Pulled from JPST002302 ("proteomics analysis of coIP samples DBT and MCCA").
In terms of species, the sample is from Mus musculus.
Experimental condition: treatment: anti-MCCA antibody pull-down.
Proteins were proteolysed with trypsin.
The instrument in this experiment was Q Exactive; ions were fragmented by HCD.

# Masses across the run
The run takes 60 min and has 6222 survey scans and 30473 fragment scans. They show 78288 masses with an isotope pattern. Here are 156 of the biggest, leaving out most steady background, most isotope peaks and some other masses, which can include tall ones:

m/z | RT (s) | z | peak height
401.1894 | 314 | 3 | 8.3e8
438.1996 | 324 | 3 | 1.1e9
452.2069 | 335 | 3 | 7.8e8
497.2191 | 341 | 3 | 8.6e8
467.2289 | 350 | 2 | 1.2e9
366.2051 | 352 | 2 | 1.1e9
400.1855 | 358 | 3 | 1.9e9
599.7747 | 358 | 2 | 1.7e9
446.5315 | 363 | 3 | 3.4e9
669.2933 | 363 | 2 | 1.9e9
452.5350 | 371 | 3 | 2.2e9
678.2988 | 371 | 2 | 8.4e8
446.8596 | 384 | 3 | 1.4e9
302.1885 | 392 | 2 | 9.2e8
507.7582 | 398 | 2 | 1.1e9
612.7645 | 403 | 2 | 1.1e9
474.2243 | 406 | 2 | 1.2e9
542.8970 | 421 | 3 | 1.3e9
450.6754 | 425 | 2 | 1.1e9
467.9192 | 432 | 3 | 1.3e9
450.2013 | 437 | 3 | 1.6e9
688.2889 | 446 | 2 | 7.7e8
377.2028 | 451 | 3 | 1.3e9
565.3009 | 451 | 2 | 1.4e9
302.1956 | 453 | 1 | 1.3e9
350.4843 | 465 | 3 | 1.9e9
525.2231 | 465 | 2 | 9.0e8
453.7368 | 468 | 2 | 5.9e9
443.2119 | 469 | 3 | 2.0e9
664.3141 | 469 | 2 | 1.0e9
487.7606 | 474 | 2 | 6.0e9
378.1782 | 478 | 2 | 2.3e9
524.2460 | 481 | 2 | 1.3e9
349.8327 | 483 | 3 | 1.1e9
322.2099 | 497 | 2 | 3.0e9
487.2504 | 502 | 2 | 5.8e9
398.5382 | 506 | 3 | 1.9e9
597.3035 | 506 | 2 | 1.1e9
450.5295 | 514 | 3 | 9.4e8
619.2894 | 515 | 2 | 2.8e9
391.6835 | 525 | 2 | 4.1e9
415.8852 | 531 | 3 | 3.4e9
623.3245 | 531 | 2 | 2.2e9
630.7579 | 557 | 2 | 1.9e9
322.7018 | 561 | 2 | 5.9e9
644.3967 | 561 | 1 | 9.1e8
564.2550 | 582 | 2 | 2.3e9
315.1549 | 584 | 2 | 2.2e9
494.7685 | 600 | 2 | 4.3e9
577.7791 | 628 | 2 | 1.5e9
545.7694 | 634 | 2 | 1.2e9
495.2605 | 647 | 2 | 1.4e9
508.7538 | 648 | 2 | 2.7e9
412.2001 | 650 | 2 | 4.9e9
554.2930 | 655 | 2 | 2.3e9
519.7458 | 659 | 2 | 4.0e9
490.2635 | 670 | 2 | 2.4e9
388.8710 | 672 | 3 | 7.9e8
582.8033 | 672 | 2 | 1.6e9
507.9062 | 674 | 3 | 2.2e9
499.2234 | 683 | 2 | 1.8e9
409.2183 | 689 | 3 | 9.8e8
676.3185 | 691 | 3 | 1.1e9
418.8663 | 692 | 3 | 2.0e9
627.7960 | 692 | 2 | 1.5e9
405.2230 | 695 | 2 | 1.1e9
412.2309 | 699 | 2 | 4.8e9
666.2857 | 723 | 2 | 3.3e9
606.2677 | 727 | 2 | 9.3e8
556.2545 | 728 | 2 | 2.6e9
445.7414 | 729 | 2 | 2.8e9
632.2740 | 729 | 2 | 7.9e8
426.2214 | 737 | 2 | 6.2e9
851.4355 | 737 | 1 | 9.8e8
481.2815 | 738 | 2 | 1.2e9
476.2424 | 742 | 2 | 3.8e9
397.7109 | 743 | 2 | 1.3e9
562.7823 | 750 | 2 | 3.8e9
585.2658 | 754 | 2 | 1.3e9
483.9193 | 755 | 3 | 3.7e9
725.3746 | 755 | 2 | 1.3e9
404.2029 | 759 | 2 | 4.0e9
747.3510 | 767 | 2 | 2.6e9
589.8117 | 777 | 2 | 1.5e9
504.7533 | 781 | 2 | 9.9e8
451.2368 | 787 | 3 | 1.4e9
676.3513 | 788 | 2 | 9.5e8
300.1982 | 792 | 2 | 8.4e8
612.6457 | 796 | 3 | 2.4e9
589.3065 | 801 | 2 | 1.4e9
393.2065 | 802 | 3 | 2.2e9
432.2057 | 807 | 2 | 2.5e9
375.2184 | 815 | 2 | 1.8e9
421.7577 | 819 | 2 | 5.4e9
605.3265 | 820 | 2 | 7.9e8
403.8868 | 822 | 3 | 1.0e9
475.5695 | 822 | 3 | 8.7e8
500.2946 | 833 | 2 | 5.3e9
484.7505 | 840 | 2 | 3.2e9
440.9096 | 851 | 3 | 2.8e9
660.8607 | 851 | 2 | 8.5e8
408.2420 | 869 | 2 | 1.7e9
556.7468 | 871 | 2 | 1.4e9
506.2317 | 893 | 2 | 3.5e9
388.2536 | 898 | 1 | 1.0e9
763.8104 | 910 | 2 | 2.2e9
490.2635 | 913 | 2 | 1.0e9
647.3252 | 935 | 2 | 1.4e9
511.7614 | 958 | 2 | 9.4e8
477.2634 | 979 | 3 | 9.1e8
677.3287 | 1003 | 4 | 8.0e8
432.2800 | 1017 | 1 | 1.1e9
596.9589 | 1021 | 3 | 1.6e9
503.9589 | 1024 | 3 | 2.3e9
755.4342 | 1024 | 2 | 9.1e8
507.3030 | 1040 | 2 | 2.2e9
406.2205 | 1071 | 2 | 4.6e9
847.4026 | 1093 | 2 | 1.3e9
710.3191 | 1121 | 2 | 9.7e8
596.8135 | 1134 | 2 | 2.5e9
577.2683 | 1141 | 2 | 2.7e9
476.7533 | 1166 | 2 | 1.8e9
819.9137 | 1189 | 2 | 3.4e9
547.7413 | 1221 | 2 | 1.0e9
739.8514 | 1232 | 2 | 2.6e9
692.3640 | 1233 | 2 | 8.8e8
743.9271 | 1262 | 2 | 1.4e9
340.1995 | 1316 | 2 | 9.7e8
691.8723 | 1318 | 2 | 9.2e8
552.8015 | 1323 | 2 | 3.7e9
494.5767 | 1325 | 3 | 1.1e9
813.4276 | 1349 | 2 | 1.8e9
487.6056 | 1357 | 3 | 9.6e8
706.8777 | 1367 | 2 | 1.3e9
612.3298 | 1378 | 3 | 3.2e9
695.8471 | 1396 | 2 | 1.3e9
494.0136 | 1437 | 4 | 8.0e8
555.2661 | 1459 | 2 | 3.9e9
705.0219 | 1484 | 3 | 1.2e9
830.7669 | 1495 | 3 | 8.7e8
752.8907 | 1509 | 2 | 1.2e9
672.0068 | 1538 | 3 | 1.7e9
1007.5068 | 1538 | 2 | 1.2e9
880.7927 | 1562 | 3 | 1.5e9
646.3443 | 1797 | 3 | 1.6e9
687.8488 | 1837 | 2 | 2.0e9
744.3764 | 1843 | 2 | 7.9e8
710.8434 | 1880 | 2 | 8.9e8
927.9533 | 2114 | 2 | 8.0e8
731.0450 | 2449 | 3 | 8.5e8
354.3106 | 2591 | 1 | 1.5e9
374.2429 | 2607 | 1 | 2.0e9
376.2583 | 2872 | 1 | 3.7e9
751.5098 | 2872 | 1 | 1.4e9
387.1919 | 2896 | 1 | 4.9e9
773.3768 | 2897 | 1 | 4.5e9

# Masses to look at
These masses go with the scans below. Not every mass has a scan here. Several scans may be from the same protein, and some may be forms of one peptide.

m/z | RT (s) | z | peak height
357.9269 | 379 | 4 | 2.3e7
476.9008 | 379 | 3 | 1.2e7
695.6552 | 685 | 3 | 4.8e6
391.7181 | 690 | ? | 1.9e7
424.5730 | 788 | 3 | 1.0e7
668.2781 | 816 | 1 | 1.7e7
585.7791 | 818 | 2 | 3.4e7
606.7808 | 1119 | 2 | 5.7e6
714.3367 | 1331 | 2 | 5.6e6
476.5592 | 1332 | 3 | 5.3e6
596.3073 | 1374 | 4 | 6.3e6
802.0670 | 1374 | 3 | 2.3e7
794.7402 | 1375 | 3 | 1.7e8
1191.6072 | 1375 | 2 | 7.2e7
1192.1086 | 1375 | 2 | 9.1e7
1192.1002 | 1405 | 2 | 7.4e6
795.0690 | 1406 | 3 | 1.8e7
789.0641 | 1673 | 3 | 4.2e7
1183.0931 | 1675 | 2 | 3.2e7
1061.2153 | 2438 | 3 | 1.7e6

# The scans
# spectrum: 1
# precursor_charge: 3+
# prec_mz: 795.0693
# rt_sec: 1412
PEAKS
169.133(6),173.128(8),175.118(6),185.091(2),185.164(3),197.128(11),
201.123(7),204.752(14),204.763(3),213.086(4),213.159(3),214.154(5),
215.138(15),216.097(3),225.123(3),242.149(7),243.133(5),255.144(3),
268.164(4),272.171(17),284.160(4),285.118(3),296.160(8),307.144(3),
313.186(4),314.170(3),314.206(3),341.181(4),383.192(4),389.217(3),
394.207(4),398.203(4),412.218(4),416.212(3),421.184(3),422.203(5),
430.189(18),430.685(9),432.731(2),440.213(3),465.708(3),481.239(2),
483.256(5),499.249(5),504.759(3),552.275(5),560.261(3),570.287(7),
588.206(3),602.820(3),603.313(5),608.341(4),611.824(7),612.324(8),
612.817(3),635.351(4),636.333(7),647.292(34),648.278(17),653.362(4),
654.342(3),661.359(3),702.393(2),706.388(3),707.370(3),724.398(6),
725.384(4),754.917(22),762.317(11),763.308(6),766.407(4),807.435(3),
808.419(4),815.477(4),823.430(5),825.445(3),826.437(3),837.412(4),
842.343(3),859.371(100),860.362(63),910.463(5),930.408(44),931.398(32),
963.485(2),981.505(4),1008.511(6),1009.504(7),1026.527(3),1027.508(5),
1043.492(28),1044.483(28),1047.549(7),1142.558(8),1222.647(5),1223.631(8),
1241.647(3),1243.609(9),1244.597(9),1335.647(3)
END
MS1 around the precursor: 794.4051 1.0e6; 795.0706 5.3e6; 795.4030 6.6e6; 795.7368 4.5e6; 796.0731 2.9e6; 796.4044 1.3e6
Labelled peaks: y1 = 175.118, y2 = 272.171, y4 = 560.261, y5 = 647.292, y6 = 762.317, y7 = 859.371, y7++ = 430.189, y8 = 930.408, y8++ = 465.708, y9 = 1043.492, y10 = 1142.558, y11 = 1243.609, y19++ = 963.485, b2 = 242.149, b3 = 313.186, b7 = 653.362, b8 = 724.398, b9 = 825.445, b12 = 1026.527, y2-NH3 = 255.144, y7-NH3 = 842.343, y7-H2O++ = 421.184, b2-NH3 = 225.123, b3-NH3 = 296.160, b4-NH3 = 383.192, b5-NH3 = 440.213, b7-H2O = 635.351, b7-NH3 = 636.333, b8-H2O = 706.388, b8-NH3 = 707.370, b9-H2O = 807.435, b9-NH3 = 808.419, b12-H2O = 1008.511, b14-H2O = 1222.647, b14-NH3 = 1223.631, a2 = 214.154, internal PV-CO = 169.133, internal SI-CO = 173.128, internal PD-CO = 185.091, internal VL-CO = 185.164, internal PV = 197.128, internal SI = 201.123, internal PD = 213.086, internal VL = 213.159, internal IT = 215.138, internal ASG = 216.097, internal PVA = 268.164, internal ITV = 314.206, internal SGPV = 341.181, internal PVATGG = 483.256, internal PDSC[Carbamidomethyl]Q = 588.206
Putative peptide: QIASGPVATGGSITVLAPDSC[Carbamidomethyl]QPR with an M+1 precursor 90%

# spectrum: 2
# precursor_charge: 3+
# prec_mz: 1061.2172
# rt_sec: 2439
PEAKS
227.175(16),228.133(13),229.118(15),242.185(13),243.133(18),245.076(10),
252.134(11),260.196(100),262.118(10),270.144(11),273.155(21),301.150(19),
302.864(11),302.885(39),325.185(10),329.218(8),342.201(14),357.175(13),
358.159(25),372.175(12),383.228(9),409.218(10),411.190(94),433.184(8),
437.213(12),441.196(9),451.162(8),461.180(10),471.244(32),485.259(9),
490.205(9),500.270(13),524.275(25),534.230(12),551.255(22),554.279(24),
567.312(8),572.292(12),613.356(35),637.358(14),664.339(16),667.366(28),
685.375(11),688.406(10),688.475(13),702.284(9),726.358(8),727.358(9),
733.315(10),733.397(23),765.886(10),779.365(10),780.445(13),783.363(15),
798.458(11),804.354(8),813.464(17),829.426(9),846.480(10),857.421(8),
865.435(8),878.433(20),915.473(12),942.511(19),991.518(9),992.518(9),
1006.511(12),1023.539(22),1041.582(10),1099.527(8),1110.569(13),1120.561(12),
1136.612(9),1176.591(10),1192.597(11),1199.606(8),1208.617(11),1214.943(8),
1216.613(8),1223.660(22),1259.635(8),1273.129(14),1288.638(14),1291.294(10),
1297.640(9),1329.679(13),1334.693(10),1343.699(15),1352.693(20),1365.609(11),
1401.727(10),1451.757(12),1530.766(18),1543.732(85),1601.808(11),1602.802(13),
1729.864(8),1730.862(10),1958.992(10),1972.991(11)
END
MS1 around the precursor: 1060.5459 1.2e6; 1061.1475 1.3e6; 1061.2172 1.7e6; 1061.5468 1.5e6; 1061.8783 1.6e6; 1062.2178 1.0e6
Labelled peaks: y2 = 260.196, y8 = 1023.539, y9 = 1136.612, y10 = 1223.660, y11 = 1352.693, y12++ = 733.397, y20++ = 1199.606, b16++ = 915.473, b17 = 1958.992, y2-H2O = 242.185, y8-NH3 = 1006.511, y11-H2O = 1334.693
Putative peptide: VLDELTLTKADLEM[Oxidation]QIESLTE[Carbamidomethyl]ELAYLK 20%; else VLDELTLTKADLEM[Oxidation]QIESLTEE[Carbamidomethyl]LAYLK 15%

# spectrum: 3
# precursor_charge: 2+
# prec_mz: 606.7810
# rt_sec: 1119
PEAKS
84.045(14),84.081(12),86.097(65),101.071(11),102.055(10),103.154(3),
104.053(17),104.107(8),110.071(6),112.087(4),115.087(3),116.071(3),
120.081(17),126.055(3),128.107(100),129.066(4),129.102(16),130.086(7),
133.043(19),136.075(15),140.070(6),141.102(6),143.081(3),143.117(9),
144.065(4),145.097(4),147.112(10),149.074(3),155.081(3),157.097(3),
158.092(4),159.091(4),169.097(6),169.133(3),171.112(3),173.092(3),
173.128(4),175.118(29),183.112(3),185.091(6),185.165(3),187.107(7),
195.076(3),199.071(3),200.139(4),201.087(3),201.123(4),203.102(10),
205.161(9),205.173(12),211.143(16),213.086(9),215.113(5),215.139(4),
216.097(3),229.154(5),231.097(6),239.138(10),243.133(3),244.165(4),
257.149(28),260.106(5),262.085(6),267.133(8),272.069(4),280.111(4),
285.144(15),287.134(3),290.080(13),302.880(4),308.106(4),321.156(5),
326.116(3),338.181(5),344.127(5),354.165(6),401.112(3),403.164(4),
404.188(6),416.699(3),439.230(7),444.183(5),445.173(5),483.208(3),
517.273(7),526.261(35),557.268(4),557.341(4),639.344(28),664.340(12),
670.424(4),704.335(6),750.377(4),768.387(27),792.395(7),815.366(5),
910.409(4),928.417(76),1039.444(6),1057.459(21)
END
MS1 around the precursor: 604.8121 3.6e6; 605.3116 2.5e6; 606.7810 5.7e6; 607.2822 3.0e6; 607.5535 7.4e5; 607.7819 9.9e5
Labelled peaks: y1 = 175.118, y2 = 338.181, y3 = 439.230, y4 = 526.261, y5 = 639.344, y6 = 768.387, y7 = 928.417, y8 = 1057.459, b2 = 285.144, b3 = 445.173, y1-NH3 = 158.092, y2-NH3 = 321.156, y6-H2O = 750.377, y7-H2O = 910.409, y8-H2O = 1039.444, b2-H2O = 267.133, a1 = 128.107, a2 = 257.149, internal IS-CO = 173.128, internal IS-H2O = 183.112, internal IS = 201.123, internal EI-CO = 215.139, internal EI = 243.133, internal EC[Carbamidomethyl]-CO = 262.085, internal EC[Carbamidomethyl]-H2O = 272.069, internal EC[Carbamidomethyl] = 290.080, internal C[Carbamidomethyl]EI = 403.164, immonium E-H2O = 84.045, immonium L/I = 86.097, immonium E = 102.055, immonium R-NH3 = 112.087, immonium C(cam) = 133.043, immonium Y = 136.075
Putative peptide: [Acetyl]-LEC[Carbamidomethyl]EISTYR 85%

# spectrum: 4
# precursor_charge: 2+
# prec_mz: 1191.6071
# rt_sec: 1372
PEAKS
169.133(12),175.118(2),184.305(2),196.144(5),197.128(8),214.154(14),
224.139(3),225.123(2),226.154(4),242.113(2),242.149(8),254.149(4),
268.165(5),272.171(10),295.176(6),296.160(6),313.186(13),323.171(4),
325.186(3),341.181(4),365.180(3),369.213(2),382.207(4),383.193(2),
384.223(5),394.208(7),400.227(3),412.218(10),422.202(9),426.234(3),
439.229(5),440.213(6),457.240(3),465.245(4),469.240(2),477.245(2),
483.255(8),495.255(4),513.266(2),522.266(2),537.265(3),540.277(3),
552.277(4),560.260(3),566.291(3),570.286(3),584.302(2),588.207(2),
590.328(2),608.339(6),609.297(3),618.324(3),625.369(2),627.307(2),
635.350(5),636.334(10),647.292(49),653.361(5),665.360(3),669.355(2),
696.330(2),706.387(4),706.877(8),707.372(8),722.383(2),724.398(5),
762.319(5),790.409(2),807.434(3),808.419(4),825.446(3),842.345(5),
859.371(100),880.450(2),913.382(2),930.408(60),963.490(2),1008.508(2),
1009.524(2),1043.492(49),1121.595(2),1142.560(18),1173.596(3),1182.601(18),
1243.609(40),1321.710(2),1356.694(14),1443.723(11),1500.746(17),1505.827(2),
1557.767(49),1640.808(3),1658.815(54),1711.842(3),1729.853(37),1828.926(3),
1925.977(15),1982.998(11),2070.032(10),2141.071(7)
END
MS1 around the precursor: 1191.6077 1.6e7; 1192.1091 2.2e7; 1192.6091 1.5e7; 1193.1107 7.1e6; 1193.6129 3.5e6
Labelled peaks: y1 = 175.118, y2 = 272.171, y3 = 400.227, y4 = 560.260, y5 = 647.292, y6 = 762.319, y7 = 859.371, y8 = 930.408, y9 = 1043.492, y10 = 1142.560, y11 = 1243.609, y12 = 1356.694, y13 = 1443.723, y14 = 1500.746, y15 = 1557.767, y16 = 1658.815, y17 = 1729.853, y18 = 1828.926, y19 = 1925.977, y19++ = 963.490, y21 = 2070.032, y22 = 2141.071, b2 = 242.149, b3 = 313.186, b5 = 457.240, b7 = 653.361, b8 = 724.398, b9 = 825.446, b21 = 1982.998, y7-NH3 = 842.345, y8-NH3 = 913.382, y16-H2O = 1640.808, y17-H2O = 1711.842, b2-H2O = 224.139, b2-NH3 = 225.123, b3-H2O = 295.176, b3-NH3 = 296.160, b4-H2O = 382.207, b4-NH3 = 383.193, b5-H2O = 439.229, b5-NH3 = 440.213, b6-NH3 = 537.265, b7-H2O = 635.350, b7-NH3 = 636.334, b8-H2O = 706.387, b8-NH3 = 707.372, b9-H2O = 807.434, b9-NH3 = 808.419, b12-H2O = 1008.508, b13-H2O = 1121.595, b15-H2O = 1321.710, b17-H2O = 1505.827, a2 = 214.154, a7 = 625.369, precursor-H2O++ = 1182.601, internal PV-CO = 169.133, internal PV = 197.128, internal SGP = 242.113, internal GPV = 254.149, internal PVA = 268.165, internal GPVA = 325.186, internal SGPV = 341.181, internal PVAT = 369.213, internal PVATG = 426.234, internal PVATGG = 483.255, internal PDSC[Carbamidomethyl]Q = 588.207
Putative peptide: QIASGPVATGGSITVLAPDSC[Carbamidomethyl]QPR 99%

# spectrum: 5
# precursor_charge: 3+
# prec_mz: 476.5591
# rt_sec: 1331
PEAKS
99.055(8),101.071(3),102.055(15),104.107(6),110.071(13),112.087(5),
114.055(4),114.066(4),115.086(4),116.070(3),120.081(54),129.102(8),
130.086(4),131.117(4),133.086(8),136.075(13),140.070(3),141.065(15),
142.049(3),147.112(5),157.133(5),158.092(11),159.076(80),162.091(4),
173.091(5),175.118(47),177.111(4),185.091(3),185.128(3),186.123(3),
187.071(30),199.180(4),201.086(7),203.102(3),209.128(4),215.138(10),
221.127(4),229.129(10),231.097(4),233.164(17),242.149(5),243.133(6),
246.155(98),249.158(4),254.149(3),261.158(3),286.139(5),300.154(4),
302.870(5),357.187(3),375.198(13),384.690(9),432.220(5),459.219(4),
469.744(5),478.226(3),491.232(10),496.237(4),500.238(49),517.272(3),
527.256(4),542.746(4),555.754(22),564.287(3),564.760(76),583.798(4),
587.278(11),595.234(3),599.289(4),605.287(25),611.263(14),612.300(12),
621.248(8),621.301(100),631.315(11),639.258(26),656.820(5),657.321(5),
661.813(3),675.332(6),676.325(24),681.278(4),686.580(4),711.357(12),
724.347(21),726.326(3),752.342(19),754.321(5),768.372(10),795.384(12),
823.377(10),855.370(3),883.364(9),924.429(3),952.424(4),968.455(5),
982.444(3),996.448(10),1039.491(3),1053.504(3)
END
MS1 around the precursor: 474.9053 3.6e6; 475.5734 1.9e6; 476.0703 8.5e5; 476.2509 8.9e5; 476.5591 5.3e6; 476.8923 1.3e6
Labelled peaks: y1 = 175.118, y2 = 246.155, y3 = 375.198, y5 = 605.287, y6 = 676.325, y10++ = 564.760, y11++ = 621.301, y12++ = 656.820, b2 = 187.071, b3 = 300.154, b6 = 639.258, b7 = 752.342, b8 = 823.377, b9 = 952.424, y1-NH3 = 158.092, y2-NH3 = 229.129, y3-H2O = 357.187, y4-NH3 = 459.219, y5-H2O = 587.278, y10-H2O++ = 555.754, y11-H2O++ = 612.300, b6-H2O = 621.248, a2 = 159.076, a6 = 611.263, a7 = 724.347, a8 = 795.384, a9 = 924.429, internal AL-CO = 157.133, internal AE-CO = 173.091, internal AL = 185.128, internal AE = 201.086, internal ET-CO = 203.102, internal TL = 215.138, internal ET = 231.097, immonium E = 102.055, immonium R-NH3 = 112.087, y12++ isotope = 657.321
Putative peptide: DALESTLAETEAR with a sodium ion in place of a proton (+21.982 Da); the site is not settled 90%

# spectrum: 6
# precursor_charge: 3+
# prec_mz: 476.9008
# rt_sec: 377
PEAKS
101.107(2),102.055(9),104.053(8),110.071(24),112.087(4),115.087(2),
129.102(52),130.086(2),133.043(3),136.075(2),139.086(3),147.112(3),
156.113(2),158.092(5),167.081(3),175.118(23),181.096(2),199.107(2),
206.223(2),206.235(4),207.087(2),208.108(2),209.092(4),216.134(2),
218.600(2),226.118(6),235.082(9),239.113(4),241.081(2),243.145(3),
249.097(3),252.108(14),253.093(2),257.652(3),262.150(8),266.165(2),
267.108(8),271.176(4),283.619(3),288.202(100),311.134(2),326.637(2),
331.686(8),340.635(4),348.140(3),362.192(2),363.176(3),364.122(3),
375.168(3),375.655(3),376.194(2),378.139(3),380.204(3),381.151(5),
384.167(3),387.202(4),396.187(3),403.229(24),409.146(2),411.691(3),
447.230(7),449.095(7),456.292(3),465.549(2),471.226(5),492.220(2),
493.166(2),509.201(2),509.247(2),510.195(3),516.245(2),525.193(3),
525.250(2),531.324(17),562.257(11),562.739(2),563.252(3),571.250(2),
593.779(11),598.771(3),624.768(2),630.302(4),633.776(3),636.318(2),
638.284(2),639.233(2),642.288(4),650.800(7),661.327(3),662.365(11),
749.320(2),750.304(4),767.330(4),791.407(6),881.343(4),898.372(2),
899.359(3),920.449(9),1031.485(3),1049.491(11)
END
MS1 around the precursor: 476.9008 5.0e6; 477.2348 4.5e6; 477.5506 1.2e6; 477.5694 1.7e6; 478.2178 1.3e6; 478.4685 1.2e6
Labelled peaks: y1 = 175.118, y2 = 288.202, y3 = 403.229, y4 = 531.324, y4++ = 266.165, y5 = 662.365, y5++ = 331.686, y6 = 791.407, y7 = 920.449, y8 = 1049.491, y8++ = 525.250, y9++ = 593.779, y9+++ = 396.187, y10++ = 650.800, b2 = 243.145, b3 = 380.204, b4 = 509.247, b5 = 638.284, b6 = 767.330, b6++ = 384.167, b7 = 898.372, b9++ = 571.250, y1-NH3 = 158.092, y2-NH3 = 271.176, y4-NH3++ = 257.652, y6-H2O++ = 387.202, y8-H2O = 1031.485, y8-H2O++ = 516.245, y10-NH3++ = 642.288, b2-NH3 = 226.118, b3-H2O = 362.192, b3-NH3 = 363.176, b4-NH3 = 492.220, b5-NH3++ = 311.134, b6-H2O = 749.320, b6-NH3 = 750.304, b6-H2O++ = 375.168, b6-NH3++ = 375.655, b7-NH3 = 881.343, b9-NH3++ = 562.739, a1 = 101.107, precursor-NH3+++ = 471.226, internal HE-CO = 239.113, internal HE-H2O = 249.097, internal NH = 252.108, internal HE = 267.108, internal NHE = 381.151, internal NHEE = 510.195, internal HEEE = 525.193, immonium E = 102.055, immonium M = 104.053, immonium H = 110.071, immonium R-NH3 = 112.087
Putative peptide: KNHEEEMKDLR 99%

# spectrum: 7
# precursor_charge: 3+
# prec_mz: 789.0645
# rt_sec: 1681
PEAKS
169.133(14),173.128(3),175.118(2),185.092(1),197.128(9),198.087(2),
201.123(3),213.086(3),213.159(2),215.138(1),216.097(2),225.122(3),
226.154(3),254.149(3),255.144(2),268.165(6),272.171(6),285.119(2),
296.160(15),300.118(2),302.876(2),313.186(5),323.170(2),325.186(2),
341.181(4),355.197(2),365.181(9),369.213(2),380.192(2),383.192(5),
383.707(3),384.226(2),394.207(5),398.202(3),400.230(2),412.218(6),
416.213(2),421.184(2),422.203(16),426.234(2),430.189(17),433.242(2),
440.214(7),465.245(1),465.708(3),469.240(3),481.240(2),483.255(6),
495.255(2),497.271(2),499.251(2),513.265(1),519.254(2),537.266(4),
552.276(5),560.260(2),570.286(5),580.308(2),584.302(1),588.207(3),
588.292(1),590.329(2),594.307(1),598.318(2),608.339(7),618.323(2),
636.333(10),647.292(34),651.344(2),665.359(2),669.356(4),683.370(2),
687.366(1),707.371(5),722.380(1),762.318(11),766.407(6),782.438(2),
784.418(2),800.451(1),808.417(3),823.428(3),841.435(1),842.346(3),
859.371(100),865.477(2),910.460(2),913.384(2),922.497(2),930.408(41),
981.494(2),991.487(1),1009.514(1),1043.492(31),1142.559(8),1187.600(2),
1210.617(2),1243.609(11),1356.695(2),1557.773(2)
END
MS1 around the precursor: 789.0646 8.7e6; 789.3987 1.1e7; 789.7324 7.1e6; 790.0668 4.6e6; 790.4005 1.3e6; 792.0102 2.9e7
Relative to scan 4, this peptide measures about 17.03 Da lighter. Shared peaks include scan 4's y6, y7, y8, y9, y10, y11, y12 and y15. Moved by the same mass: that scan's b2 to 225.122, b3 to 296.160, b5 to 440.214, b7 to 636.333, b8 to 707.371.
Labelled peaks: y1 = 175.118, y2 = 272.171, y3 = 400.230, y4 = 560.260, y5 = 647.292, y6 = 762.318, y7 = 859.371, y7++ = 430.189, y8 = 930.408, y8++ = 465.708, y9 = 1043.492, y10 = 1142.559, y11 = 1243.609, y12 = 1356.695, y15 = 1557.773, b2 = 225.122, b3 = 296.160, b4 = 383.192, b5 = 440.214, b6 = 537.266, b7 = 636.333, b8 = 707.371, b9 = 808.417, y2-NH3 = 255.144, y7-NH3 = 842.346, y7-H2O++ = 421.184, y8-NH3 = 913.384, b4-H2O = 365.181, b5-H2O = 422.203, b6-H2O = 519.254, b7-H2O = 618.323, b12-H2O = 991.487, a2 = 197.128, a3 = 268.165, a4 = 355.197, a5 = 412.218, a7 = 608.339, internal SI-CO = 173.128, internal PD-CO = 185.092, internal ASG-H2O = 198.087, internal SI = 201.123, internal PD = 213.086, internal VL = 213.159, internal IT = 215.138, internal ASG = 216.097, internal GPV = 254.149, internal PDS = 300.118, internal GPVA = 325.186, internal SGPV = 341.181, internal PVAT = 369.213, internal PVATG = 426.234, internal PVATGG = 483.255, internal PDSC[Carbamidomethyl]Q = 588.207
Putative peptide: [Gln->pyro-Glu]-QIASGPVATGGSITVLAPDSC[Carbamidomethyl]QPR 99%

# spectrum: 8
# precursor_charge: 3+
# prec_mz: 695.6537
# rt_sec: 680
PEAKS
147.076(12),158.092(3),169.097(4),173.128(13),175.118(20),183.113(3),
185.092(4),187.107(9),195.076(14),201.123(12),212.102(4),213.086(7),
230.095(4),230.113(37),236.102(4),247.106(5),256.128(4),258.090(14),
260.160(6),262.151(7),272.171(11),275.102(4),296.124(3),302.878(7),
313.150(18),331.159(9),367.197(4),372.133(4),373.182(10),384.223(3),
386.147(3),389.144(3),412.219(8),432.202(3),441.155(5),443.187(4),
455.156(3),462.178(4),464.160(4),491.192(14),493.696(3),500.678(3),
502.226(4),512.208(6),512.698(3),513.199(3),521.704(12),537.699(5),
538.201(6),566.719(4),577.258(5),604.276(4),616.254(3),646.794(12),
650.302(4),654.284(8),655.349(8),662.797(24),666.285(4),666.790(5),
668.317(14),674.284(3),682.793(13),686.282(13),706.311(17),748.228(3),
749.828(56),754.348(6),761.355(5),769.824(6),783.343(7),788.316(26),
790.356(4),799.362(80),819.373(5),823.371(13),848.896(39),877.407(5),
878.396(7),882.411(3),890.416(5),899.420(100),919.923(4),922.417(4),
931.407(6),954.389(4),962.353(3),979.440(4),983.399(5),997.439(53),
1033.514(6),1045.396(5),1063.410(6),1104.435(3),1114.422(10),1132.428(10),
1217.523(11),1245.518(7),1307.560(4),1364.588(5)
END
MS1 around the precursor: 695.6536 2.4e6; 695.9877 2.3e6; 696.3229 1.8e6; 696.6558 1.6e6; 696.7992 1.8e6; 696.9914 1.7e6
Labelled peaks: nothing assigned
Putative peptide: unassigned

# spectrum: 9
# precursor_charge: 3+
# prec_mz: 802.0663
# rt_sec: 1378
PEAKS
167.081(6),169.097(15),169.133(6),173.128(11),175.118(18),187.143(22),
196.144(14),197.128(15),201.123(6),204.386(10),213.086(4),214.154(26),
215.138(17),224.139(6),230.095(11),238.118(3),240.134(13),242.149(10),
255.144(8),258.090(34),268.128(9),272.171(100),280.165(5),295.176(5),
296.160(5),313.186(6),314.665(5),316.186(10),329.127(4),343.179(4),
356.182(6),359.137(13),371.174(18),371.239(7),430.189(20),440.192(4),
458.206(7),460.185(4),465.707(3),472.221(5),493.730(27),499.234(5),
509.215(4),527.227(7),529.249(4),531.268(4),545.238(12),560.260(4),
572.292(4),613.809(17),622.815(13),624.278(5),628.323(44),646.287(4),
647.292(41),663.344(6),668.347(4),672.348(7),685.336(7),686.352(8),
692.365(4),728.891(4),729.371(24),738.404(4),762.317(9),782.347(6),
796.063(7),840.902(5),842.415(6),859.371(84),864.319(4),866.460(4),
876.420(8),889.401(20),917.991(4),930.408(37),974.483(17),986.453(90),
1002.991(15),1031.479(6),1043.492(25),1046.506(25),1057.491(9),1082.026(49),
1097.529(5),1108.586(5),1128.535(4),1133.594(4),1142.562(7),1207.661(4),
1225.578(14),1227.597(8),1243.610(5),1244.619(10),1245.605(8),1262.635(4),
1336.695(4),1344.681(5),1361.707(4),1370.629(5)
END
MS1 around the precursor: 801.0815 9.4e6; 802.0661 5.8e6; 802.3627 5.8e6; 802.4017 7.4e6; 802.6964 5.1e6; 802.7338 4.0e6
Labelled peaks: nothing assigned
Putative peptide: none found

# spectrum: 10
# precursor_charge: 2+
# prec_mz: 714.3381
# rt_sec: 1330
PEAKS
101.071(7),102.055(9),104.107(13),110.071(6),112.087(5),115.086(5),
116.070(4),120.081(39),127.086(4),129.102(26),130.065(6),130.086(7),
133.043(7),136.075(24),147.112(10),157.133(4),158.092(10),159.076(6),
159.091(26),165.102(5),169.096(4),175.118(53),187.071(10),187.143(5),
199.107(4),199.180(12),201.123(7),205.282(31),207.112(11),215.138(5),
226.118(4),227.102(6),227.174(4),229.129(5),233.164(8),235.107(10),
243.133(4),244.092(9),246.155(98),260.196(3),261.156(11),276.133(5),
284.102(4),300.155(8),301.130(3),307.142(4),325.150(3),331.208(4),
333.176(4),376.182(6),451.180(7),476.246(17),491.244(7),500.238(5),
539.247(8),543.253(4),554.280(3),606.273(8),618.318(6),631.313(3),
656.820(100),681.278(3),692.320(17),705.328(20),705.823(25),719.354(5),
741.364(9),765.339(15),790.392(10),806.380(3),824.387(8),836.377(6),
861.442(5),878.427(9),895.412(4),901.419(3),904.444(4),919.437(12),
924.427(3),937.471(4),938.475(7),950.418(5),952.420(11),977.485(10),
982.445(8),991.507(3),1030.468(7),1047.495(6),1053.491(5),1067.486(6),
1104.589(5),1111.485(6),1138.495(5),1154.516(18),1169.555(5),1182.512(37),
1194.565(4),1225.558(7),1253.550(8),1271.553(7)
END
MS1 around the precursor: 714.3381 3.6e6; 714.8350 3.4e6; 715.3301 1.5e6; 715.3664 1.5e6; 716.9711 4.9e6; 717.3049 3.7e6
Same neutral mass as scan 5, at another charge and at about the same time. Recurring here: scan 5's b2, b3, b9, y1, y2 and y12++.
Labelled peaks: y1 = 175.118, y2 = 246.155, y4 = 476.246, y9 = 977.485, y12++ = 656.820, b2 = 187.071, b3 = 300.155, b4 = 451.180, b9 = 952.420, b11 = 1182.512, b12 = 1253.550, y1-NH3 = 158.092, y2-NH3 = 229.129, y10-NH3 = 1111.485, a2 = 159.076, a9 = 924.427, a11 = 1154.516, a12 = 1225.558, precursor-H2O++ = 705.328, precursor-NH3++ = 705.823, internal TL-CO = 187.143, internal TL = 215.138, immonium E = 102.055, immonium R-NH3 = 112.087
Putative peptide: DALESTLAETEAR with a sodium ion in place of a proton (+21.982 Da) (unlocalised) 90%

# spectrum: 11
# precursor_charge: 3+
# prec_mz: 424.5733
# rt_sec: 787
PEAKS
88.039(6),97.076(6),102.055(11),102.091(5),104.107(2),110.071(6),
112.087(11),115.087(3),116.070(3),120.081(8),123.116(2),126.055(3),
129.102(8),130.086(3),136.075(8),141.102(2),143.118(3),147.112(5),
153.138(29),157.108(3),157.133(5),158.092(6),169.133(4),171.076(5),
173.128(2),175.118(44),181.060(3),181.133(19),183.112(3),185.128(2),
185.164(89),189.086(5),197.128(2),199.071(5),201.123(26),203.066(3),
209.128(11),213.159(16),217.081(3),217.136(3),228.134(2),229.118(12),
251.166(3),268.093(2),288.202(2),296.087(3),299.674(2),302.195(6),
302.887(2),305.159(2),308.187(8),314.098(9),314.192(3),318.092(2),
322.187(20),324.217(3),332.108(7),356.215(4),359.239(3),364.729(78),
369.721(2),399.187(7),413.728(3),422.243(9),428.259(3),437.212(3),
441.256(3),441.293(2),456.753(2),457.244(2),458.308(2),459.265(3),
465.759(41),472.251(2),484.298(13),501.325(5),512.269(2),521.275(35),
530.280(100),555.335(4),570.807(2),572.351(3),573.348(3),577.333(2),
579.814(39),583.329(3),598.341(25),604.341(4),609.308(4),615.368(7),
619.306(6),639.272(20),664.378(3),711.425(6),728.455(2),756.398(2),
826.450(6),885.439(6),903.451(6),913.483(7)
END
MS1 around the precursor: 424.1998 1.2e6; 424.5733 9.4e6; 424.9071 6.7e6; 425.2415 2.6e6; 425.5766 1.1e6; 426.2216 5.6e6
Labelled peaks: y1 = 175.118, y4 = 501.325, y4++ = 251.166, y5 = 615.368, y5++ = 308.187, y6 = 728.455, y6++ = 364.729, y7++ = 422.243, y8++ = 465.759, y9++ = 530.280, y10++ = 579.814, b2 = 213.159, y1-H2O = 157.108, y1-NH3 = 158.092, y2-NH3 = 314.192, y4-NH3 = 484.298, y5-NH3 = 598.341, y5-NH3++ = 299.674, y6-NH3 = 711.425, y6-NH3++ = 356.215, y7-NH3 = 826.450, y7-NH3++ = 413.728, y8-NH3 = 913.483, y8-H2O++ = 456.753, y8-NH3++ = 457.244, y9-H2O++ = 521.275, y10-H2O++ = 570.807, a2 = 185.164, internal ES-CO = 189.086, internal ES-H2O = 199.071, internal VE-CO = 201.123, internal SD = 203.066, internal ES = 217.081, internal IN = 228.134, internal VE = 229.118, internal ESD-H2O = 314.098, internal ESD = 332.108, internal NGLR = 441.256, immonium D = 88.039, immonium E = 102.055, immonium R-NH3 = 112.087
Putative peptide: LVESDINGLRR 50%; else LVESDLNGLRR 50%

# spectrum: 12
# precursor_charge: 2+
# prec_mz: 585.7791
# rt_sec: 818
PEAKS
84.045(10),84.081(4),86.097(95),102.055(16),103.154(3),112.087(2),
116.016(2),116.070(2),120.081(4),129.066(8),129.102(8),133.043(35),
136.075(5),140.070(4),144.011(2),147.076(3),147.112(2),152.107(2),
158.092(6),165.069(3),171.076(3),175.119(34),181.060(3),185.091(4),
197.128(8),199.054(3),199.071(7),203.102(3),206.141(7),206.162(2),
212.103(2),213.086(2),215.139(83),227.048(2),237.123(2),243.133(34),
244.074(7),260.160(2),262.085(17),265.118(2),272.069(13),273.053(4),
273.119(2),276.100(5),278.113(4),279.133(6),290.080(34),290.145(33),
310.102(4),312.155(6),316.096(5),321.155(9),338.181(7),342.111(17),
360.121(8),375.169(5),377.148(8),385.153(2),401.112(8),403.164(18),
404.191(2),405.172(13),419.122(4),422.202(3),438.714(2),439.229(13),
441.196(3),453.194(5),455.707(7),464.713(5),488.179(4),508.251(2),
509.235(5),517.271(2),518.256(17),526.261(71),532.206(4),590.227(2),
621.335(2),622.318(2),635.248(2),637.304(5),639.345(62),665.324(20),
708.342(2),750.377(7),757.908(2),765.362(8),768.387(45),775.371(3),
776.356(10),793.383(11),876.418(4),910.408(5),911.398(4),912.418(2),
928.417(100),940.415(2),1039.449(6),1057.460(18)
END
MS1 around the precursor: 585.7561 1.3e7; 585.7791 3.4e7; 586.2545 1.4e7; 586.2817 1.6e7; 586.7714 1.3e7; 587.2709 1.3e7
Against scan 3, the neutral mass is about 42.00 Da lighter. The peaks in common include that scan's y1, y2, y3, y4, y5, y6, y7 and y8. Moved by the same mass: scan 3's b2 to 243.133, b3 to 403.164.
Labelled peaks: y1 = 175.119, y2 = 338.181, y3 = 439.229, y4 = 526.261, y5 = 639.345, y6 = 768.387, y7 = 928.417, y7++ = 464.713, y8 = 1057.460, b2 = 243.133, b3 = 403.164, b4 = 532.206, y1-NH3 = 158.092, y2-NH3 = 321.155, y3-NH3 = 422.202, y4-H2O = 508.251, y4-NH3 = 509.235, y5-H2O = 621.335, y5-NH3 = 622.318, y6-H2O = 750.377, y7-H2O = 910.408, y7-NH3 = 911.398, y7-H2O++ = 455.707, y8-H2O = 1039.449, b3-H2O = 385.153, a2 = 215.139, a3 = 375.169, internal TY-CO = 237.123, internal EC[Carbamidomethyl]-CO = 262.085, internal TY = 265.118, internal EC[Carbamidomethyl]-H2O = 272.069, internal EC[Carbamidomethyl] = 290.080, internal EC[Carbamidomethyl]E-H2O = 401.112, internal EC[Carbamidomethyl]E = 419.122, immonium E-H2O = 84.045, immonium L/I = 86.097, immonium E = 102.055, immonium R-NH3 = 112.087, immonium C(cam) = 133.043, immonium Y = 136.075
Putative peptide: LEC[Carbamidomethyl]EISTYR 90%

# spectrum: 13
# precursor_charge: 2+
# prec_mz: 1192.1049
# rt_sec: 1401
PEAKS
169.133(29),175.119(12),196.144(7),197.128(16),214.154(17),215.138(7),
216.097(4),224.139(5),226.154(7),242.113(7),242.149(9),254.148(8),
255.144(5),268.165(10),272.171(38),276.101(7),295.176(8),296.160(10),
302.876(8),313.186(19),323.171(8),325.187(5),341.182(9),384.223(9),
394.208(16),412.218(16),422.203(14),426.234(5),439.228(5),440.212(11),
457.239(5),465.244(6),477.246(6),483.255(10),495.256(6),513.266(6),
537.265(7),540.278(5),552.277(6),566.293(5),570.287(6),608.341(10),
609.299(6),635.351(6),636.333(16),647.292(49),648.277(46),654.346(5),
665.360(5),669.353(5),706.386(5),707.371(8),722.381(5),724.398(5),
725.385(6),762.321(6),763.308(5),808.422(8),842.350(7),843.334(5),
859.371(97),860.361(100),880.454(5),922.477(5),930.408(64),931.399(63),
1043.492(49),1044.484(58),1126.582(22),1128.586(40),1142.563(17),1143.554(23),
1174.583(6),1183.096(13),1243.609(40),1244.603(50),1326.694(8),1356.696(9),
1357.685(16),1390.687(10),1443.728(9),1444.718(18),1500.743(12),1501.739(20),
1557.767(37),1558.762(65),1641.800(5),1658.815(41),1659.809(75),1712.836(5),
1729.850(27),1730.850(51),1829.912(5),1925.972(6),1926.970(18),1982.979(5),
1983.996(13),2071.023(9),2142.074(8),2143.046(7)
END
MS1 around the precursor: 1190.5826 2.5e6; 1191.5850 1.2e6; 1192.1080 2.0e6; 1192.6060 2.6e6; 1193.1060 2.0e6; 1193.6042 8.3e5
Against scan 4, the neutral mass is about 1.00 Da heavier. Shared peaks include that scan's b2, b3, b5, b8, b21, y1 and y2. Shifted by that mass: that scan's y5 to 648.277, y6 to 763.308, y7 to 860.361, y8 to 931.399, y9 to 1044.484.
Labelled peaks: y1 = 175.119, y2 = 272.171, y5 = 648.277, y6 = 763.308, y7 = 860.361, y8 = 931.399, y9 = 1044.484, y10 = 1143.554, y11 = 1244.603, y12 = 1357.685, y13 = 1444.718, y14 = 1501.739, y15 = 1558.762, y16 = 1659.809, y17 = 1730.850, y18 = 1829.912, y19 = 1926.970, y20 = 1983.996, y21 = 2071.023, y22 = 2142.074, b2 = 242.149, b3 = 313.186, b5 = 457.239, b8 = 724.398, b21 = 1982.979, y2-NH3 = 255.144, y7-H2O = 842.350, y7-NH3 = 843.334, y16-H2O = 1641.800, y17-H2O = 1712.836, b2-H2O = 224.139, b3-H2O = 295.176, b3-NH3 = 296.160, b5-H2O = 439.228, b5-NH3 = 440.212, b6-NH3 = 537.265, b7-H2O = 635.351, b7-NH3 = 636.333, b8-H2O = 706.386, b8-NH3 = 707.371, b9-NH3 = 808.422, b11-NH3 = 922.477, a2 = 214.154, precursor-H2O++ = 1183.096, internal PV-CO = 169.133, internal PV = 197.128, internal IT = 215.138, internal ASG = 216.097, internal SGP = 242.113, internal PVA = 268.165, internal GPVA = 325.187, internal SGPV = 341.182, internal PVATG = 426.234, internal PVATGG = 483.255
Putative peptide: QIASGPVATGGSITVLAPDSC[Carbamidomethyl]Q[Deamidated]PR 95%

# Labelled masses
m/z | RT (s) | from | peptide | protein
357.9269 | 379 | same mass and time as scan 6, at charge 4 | KNHEEEMKDLR | KRT10 of Homo sapiens (or a close relative), a contaminant
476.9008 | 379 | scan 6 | KNHEEEMKDLR | KRT10 of Homo sapiens (or a close relative), a contaminant
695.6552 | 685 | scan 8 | unlabelled | -
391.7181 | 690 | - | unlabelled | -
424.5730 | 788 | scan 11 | LVESDINGLRR (I or L uncertain) | -
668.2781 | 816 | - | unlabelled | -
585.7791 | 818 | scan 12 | LEC[Carbamidomethyl]EISTYR | -
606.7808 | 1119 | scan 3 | [Acetyl]-LEC[Carbamidomethyl]EISTYR | -
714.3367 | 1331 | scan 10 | DALESTLAETEAR with a sodium ion in place of a proton (+21.982 Da); the site is not settled | -
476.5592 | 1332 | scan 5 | DALESTLAETEAR, carrying a sodium ion in place of a proton (+21.982 Da) at an undetermined site | -
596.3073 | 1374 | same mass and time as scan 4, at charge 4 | QIASGPVATGGSITVLAPDSC[Carbamidomethyl]QPR | -
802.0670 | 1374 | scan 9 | unlabelled | -
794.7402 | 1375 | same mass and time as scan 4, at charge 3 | QIASGPVATGGSITVLAPDSC[Carbamidomethyl]QPR | -
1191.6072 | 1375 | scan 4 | QIASGPVATGGSITVLAPDSC[Carbamidomethyl]QPR | -
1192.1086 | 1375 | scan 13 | QIASGPVATGGSITVLAPDSC[Carbamidomethyl]Q[Deamidated]PR | -
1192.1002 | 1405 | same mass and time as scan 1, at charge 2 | QIASGPVATGGSITVLAPDSC[Carbamidomethyl]QPR with an M+1 precursor | -
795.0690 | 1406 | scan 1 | QIASGPVATGGSITVLAPDSC[Carbamidomethyl]QPR with an M+1 precursor | -
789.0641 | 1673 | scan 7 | [Gln->pyro-Glu]-QIASGPVATGGSITVLAPDSC[Carbamidomethyl]QPR | -
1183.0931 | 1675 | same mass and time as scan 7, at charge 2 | [Gln->pyro-Glu]-QIASGPVATGGSITVLAPDSC[Carbamidomethyl]QPR | -
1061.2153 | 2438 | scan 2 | VLDELTLTKADLEM[Oxidation]QIESLTE[Carbamidomethyl]ELAYLK (only a guess) | KRT10 of Homo sapiens (or a close relative), a contaminant, if the peptide is right